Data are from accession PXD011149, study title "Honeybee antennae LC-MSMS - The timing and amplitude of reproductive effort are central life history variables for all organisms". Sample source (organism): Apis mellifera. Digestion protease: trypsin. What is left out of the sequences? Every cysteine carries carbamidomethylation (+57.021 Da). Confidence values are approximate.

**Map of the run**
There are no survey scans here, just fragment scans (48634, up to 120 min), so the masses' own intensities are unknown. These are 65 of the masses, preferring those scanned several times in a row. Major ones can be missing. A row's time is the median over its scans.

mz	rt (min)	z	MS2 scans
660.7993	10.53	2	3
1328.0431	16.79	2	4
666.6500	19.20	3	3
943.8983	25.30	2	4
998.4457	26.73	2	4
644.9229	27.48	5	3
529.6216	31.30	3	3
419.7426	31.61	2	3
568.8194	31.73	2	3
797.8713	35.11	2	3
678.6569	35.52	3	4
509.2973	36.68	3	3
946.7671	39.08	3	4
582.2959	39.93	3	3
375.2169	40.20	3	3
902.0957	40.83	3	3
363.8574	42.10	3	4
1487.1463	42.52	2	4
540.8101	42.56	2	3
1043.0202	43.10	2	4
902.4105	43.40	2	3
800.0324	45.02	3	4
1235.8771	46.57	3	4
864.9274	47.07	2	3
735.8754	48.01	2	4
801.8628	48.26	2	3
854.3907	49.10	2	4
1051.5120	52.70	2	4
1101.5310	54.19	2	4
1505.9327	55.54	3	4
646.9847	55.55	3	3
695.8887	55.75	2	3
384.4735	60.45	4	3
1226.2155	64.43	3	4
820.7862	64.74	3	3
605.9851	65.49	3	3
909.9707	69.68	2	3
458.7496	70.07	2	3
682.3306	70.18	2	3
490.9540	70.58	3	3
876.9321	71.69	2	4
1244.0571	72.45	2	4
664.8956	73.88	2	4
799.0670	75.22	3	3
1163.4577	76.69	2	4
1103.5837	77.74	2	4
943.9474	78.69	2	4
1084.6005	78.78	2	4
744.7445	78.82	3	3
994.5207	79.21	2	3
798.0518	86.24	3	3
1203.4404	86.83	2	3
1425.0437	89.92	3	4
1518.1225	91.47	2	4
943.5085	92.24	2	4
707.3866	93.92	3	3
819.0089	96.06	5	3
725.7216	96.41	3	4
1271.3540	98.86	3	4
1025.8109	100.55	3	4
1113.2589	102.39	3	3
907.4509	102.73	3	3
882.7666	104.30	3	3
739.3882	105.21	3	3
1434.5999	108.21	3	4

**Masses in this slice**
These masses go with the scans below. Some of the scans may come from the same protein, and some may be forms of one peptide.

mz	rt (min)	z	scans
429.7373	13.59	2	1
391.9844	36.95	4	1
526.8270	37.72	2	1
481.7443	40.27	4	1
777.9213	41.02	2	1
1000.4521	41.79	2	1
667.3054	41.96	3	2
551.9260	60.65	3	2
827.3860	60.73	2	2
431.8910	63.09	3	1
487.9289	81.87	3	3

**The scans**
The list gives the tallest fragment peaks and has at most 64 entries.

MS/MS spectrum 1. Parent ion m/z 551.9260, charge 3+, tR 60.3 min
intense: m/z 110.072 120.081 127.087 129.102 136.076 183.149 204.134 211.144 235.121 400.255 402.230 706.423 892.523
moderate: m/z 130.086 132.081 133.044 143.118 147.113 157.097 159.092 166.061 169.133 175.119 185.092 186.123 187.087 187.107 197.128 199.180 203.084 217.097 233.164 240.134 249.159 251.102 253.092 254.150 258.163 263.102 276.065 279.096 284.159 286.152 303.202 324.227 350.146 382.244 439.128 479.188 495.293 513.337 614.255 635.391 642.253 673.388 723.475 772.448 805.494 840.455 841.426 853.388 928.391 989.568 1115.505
Assignment: FDYLCDYFKPASK (fairly confident, 90%)
From: Obg-like ATPase 1 (413266, A0A7M7IQ10)
Ion assignments:
120.081 → F immonium
129.102 → y1-H2O
130.086 → y1-NH3
133.044 → C(cam) immonium
136.076 → Y immonium
147.113 → y1
263.102 → b2
402.230 → y4
840.455 → y7
1115.505 → y9
Further peaks fit a co-eluting peptide: VWPHDEYPLIPVGK, 3+, precursor 550.63. Ions: y2 204.134, b2 286.152, y3 303.202, y4 400.255, y5 513.337, y7 723.475

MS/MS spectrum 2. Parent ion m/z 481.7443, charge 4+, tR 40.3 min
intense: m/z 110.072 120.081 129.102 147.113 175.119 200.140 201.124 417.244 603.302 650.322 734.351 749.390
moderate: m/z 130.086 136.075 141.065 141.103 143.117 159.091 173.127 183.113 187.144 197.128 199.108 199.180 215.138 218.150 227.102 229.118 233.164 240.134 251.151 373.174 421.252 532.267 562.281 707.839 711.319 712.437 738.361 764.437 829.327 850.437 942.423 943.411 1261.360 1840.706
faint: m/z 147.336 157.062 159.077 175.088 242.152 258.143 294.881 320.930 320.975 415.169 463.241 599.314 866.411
Assignment: unidentified

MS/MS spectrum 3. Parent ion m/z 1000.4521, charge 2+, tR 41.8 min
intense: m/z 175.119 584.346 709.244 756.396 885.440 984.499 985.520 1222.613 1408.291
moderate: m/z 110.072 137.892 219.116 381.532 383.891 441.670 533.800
Assignment: AFDDDDVTHVEGDVNPVR (fairly confident, 90%)
From: Obg-like ATPase 1 (413266, A0A7M7IQ10)
Ion assignments:
110.072 → H immonium
175.119 → y1
219.116 → b2
584.346 → y5
756.396 → y7
885.440 → y8
984.499 → y9
1222.613 → y11

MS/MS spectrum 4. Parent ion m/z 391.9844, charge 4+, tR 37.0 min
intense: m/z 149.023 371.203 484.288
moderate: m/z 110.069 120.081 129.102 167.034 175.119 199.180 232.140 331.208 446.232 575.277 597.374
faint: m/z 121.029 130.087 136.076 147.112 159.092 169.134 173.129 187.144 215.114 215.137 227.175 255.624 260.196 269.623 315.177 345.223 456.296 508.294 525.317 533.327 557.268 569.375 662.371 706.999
Assignment: KIEEPERKPLIGR (fairly confident, 90%)
From: Obg-like ATPase 1 (413266, A0A7M7IQ10)
Ion assignments:
175.119 → y1
215.114 → y2-NH3
232.140 → y2
345.223 → y3
533.327 → y9²⁺
662.371 → y11²⁺
Further peaks fit a co-eluting peptide: RVDLIEDVGR, 3+, precursor 391.22. Ions: y3 331.208, b3 371.203, y4 446.232, b4 484.288, y5 575.277, b5 597.374

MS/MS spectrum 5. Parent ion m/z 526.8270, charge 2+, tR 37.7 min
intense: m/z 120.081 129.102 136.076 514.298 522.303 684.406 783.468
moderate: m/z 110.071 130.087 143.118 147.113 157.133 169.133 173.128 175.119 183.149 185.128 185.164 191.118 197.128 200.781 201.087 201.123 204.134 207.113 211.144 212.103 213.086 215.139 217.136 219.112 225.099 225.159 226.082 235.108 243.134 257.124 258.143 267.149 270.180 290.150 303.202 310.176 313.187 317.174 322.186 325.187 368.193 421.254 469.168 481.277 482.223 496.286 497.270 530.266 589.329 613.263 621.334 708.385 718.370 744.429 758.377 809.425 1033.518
Assignment: VGIVGIPNVGK (confident, 99%)
From: Obg-like ATPase 1 (413266, A0A7M7IQ10)
Ion assignments:
129.102 → a2
130.087 → y1-NH3
147.113 → y1
204.134 → y2
270.180 → b3
303.202 → y3
325.187 → internal-IPN
368.193 → internal-PNVG
497.270 → y5-NH3
514.298 → y5
684.406 → y7
783.468 → y8

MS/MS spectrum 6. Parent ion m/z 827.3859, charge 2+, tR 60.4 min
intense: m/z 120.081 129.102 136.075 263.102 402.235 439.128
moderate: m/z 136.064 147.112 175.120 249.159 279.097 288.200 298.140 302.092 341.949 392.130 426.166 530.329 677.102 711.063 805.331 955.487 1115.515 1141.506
The same neutral mass as scan 1, at another charge and at about the same time. Recurring here: scan 1's b2, y1, y4 and y9.
Assignment: FDYLCDYFKPASK (confident, 99%)
From: Obg-like ATPase 1 (413266, A0A7M7IQ10)
Ion assignments:
120.081 → F immonium
129.102 → y1-H2O
136.075 → Y immonium
147.112 → y1
263.102 → b2
279.097 → internal-DY
402.235 → y4
426.166 → b3
439.128 → internal-CDY
530.329 → y5
955.487 → y8
1115.515 → y9

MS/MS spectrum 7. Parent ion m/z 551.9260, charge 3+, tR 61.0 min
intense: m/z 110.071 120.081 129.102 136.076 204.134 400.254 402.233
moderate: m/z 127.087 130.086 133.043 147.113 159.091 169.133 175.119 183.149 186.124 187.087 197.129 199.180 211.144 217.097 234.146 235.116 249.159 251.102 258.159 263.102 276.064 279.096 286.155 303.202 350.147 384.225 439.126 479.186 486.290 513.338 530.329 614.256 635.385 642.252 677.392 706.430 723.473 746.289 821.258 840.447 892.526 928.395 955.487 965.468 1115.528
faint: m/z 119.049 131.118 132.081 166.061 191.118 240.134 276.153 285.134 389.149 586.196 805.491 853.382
The same precursor as scan 1. Shared peaks include that scan's b2, y1, y4, y7 and y9.
Assignment: FDYLCDYFKPASK (confident, 99%)
From: Obg-like ATPase 1 (413266, A0A7M7IQ10)
Ion assignments:
120.081 → F immonium
129.102 → y1-H2O
130.086 → y1-NH3
133.043 → C(cam) immonium
136.076 → Y immonium
147.113 → y1
234.146 → y2
263.102 → b2
384.225 → y4-H2O
389.149 → internal-LCD
402.233 → y4
439.126 → internal-CDY
530.329 → y5
586.196 → internal-CDYF
677.392 → y6
840.447 → y7
955.487 → y8
1115.528 → y9
Further peaks fit a co-eluting peptide: VWPHDEYPLIPVGK, 3+, precursor 550.63. Ions: y2 204.134, b2 286.155, y3 303.202, y4 400.254, y5 513.338, y7 723.473

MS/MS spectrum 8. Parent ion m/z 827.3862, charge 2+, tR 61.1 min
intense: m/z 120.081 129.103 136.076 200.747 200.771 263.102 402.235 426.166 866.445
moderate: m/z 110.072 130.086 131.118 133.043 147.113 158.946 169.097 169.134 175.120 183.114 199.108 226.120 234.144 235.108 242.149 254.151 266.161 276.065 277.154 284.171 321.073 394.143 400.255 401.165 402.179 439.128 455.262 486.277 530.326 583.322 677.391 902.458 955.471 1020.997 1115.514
The same precursor as scan 6. Shared peaks include scan 6's b2, b3, y1, y4, y5, y8 and y9.
Assignment: FDYLCDYFKPASK (confident, 99%)
From: Obg-like ATPase 1 (413266, A0A7M7IQ10)
Ion assignments:
120.081 → F immonium
129.103 → y1-H2O
130.086 → y1-NH3
133.043 → C(cam) immonium
136.076 → Y immonium
147.113 → y1
169.097 → internal-PA
234.144 → y2
235.108 → a2
263.102 → b2
276.065 → internal-CD
277.154 → internal-YL
402.235 → y4
426.166 → b3
439.128 → internal-CDY
530.326 → y5
677.391 → y6
955.471 → y8
1115.514 → y9

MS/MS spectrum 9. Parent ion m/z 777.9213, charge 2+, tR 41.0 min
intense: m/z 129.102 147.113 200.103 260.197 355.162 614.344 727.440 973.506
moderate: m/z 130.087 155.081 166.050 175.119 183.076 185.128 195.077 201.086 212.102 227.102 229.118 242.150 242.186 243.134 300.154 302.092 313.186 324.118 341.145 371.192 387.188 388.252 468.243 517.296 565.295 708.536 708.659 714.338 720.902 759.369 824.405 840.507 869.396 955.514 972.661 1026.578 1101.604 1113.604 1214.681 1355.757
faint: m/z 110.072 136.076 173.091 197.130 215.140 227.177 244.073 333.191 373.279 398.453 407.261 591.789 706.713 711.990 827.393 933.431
Assignment: AQLESGEILPEQIK (confident, 99%)
From: PC4 and SFRS1-interacting protein (552332, A0A7M7RBI0)
Ion assignments:
129.102 → y1-H2O
130.087 → y1-NH3
147.113 → y1
183.076 → b2-NH3
200.103 → b2
215.140 → internal-LE-CO
227.102 → internal-PE
242.150 → internal-QL
242.186 → y2-H2O
243.134 → internal-LE
260.197 → y2
300.154 → internal-GEI
313.186 → b3
355.162 → internal-PEQ
371.192 → internal-QLE
387.188 → internal-LESG
388.252 → y3
468.243 → internal-LPEQ
517.296 → y4
614.344 → y5
727.440 → y6
840.507 → y7
1026.578 → y9
1113.604 → y10
1355.757 → y12

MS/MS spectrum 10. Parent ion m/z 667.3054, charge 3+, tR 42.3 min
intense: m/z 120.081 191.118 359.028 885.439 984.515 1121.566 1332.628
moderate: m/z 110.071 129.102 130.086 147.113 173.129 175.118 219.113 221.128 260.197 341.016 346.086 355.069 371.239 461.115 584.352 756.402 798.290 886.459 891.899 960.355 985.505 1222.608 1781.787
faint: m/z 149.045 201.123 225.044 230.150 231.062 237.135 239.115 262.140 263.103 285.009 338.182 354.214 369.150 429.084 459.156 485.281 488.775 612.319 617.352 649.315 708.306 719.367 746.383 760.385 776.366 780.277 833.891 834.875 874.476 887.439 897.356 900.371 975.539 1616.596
Same neutral mass as scan 3, in a different charge state. Recurring here: scan 3's b2, y1, y5, y7, y8, y9 and y11.
Assignment: AFDDDDVTHVEGDVNPVR (confident, 99%)
From: Obg-like ATPase 1 (413266, A0A7M7IQ10)
Ion assignments:
110.071 → H immonium
120.081 → F immonium
173.129 → internal-VT-CO
175.118 → y1
191.118 → a2
201.123 → internal-VT
219.113 → b2
231.062 → internal-DD
237.135 → internal-HV
239.115 → internal-TH
263.103 → internal-FD
338.182 → internal-VTH
346.086 → internal-DDD
354.214 → y3-NH3
371.239 → y3
461.115 → internal-DDDD
485.281 → y4
584.352 → y5
756.402 → y7
776.366 → y14²⁺
833.891 → y15²⁺
885.439 → y8
984.515 → y9
1121.566 → y10
1222.608 → y11
1781.787 → y16

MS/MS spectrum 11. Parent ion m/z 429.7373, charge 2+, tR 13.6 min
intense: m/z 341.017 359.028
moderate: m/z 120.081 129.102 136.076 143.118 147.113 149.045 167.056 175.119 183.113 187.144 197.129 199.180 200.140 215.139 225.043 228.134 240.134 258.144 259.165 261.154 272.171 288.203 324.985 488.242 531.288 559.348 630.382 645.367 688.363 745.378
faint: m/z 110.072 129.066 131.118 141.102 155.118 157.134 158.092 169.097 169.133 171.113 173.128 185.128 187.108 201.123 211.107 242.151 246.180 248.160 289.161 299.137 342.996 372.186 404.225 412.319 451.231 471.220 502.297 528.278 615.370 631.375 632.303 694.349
Assignment: IGAEEALR (fairly confident, 85%)
From: cyclin-dependent kinase (552617, A0A7M7GWM7)
Ion assignments:
143.118 → a2
158.092 → y1-NH3
171.113 → b2
175.119 → y1
242.151 → b3
288.203 → y2
688.363 → y6
745.378 → y7

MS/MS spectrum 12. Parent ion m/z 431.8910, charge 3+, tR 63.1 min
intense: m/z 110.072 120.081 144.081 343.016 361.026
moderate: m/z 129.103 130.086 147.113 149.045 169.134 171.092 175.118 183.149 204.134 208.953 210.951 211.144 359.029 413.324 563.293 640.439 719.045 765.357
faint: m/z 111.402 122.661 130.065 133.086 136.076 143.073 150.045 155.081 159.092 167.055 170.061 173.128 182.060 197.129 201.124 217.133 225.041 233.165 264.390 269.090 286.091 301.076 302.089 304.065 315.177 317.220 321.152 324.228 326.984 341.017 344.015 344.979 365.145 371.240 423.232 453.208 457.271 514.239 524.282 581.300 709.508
Assignment: DIHSFIGTFTR (tentative, 55%)
From: Phospholipid-transporting ATPase (LOC413138, A0A7M7GZR3), if the peptide is right
Ion assignments:
110.072 → H immonium
120.081 → F immonium
175.118 → y1
201.124 → a2
423.232 → y3
453.208 → b4
524.282 → y4
563.293 → y5-H2O
581.300 → y5

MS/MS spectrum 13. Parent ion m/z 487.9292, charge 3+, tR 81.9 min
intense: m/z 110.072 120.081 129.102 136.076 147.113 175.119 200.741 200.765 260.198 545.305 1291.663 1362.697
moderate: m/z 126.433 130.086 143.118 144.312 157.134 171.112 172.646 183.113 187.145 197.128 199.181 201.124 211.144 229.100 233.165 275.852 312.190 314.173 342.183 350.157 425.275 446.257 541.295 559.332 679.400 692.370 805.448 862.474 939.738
Assignment: not identified

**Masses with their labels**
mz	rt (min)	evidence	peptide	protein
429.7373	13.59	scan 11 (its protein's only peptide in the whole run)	IGAEEALR	cyclin-dependent kinase (A0A7M7GWM7) (rests on one peptide)
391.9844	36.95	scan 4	KIEEPERKPLIGR	Obg-like ATPase 1 (A0A7M7IQ10)
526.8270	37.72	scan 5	VGIVGIPNVGK	Obg-like ATPase 1 (A0A7M7IQ10)
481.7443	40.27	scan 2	unlabelled	-
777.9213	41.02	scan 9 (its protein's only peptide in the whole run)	AQLESGEILPEQIK	PC4 and SFRS1-interacting protein (A0A7M7RBI0) (rests on one peptide)
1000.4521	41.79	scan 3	AFDDDDVTHVEGDVNPVR	Obg-like ATPase 1 (A0A7M7IQ10)
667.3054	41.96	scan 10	AFDDDDVTHVEGDVNPVR	Obg-like ATPase 1 (A0A7M7IQ10)
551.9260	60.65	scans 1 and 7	FDYLCDYFKPASK	Obg-like ATPase 1 (A0A7M7IQ10)
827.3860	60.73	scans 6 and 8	FDYLCDYFKPASK	Obg-like ATPase 1 (A0A7M7IQ10)
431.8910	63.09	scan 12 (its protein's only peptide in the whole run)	DIHSFIGTFTR (uncertain)	Phospholipid-transporting ATPase (A0A7M7GZR3), if the peptide is right (rests on one peptide)
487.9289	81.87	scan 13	unlabelled	-

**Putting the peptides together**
- Scans 1, 3, 4, 5, 6, 7, 8 and 10: 4 peptides of Obg-like ATPase 1 (413266, A0A7M7IQ10). These scans cover residues 5-17, 24-34, 70-82 and 125-142 of its 397 residues.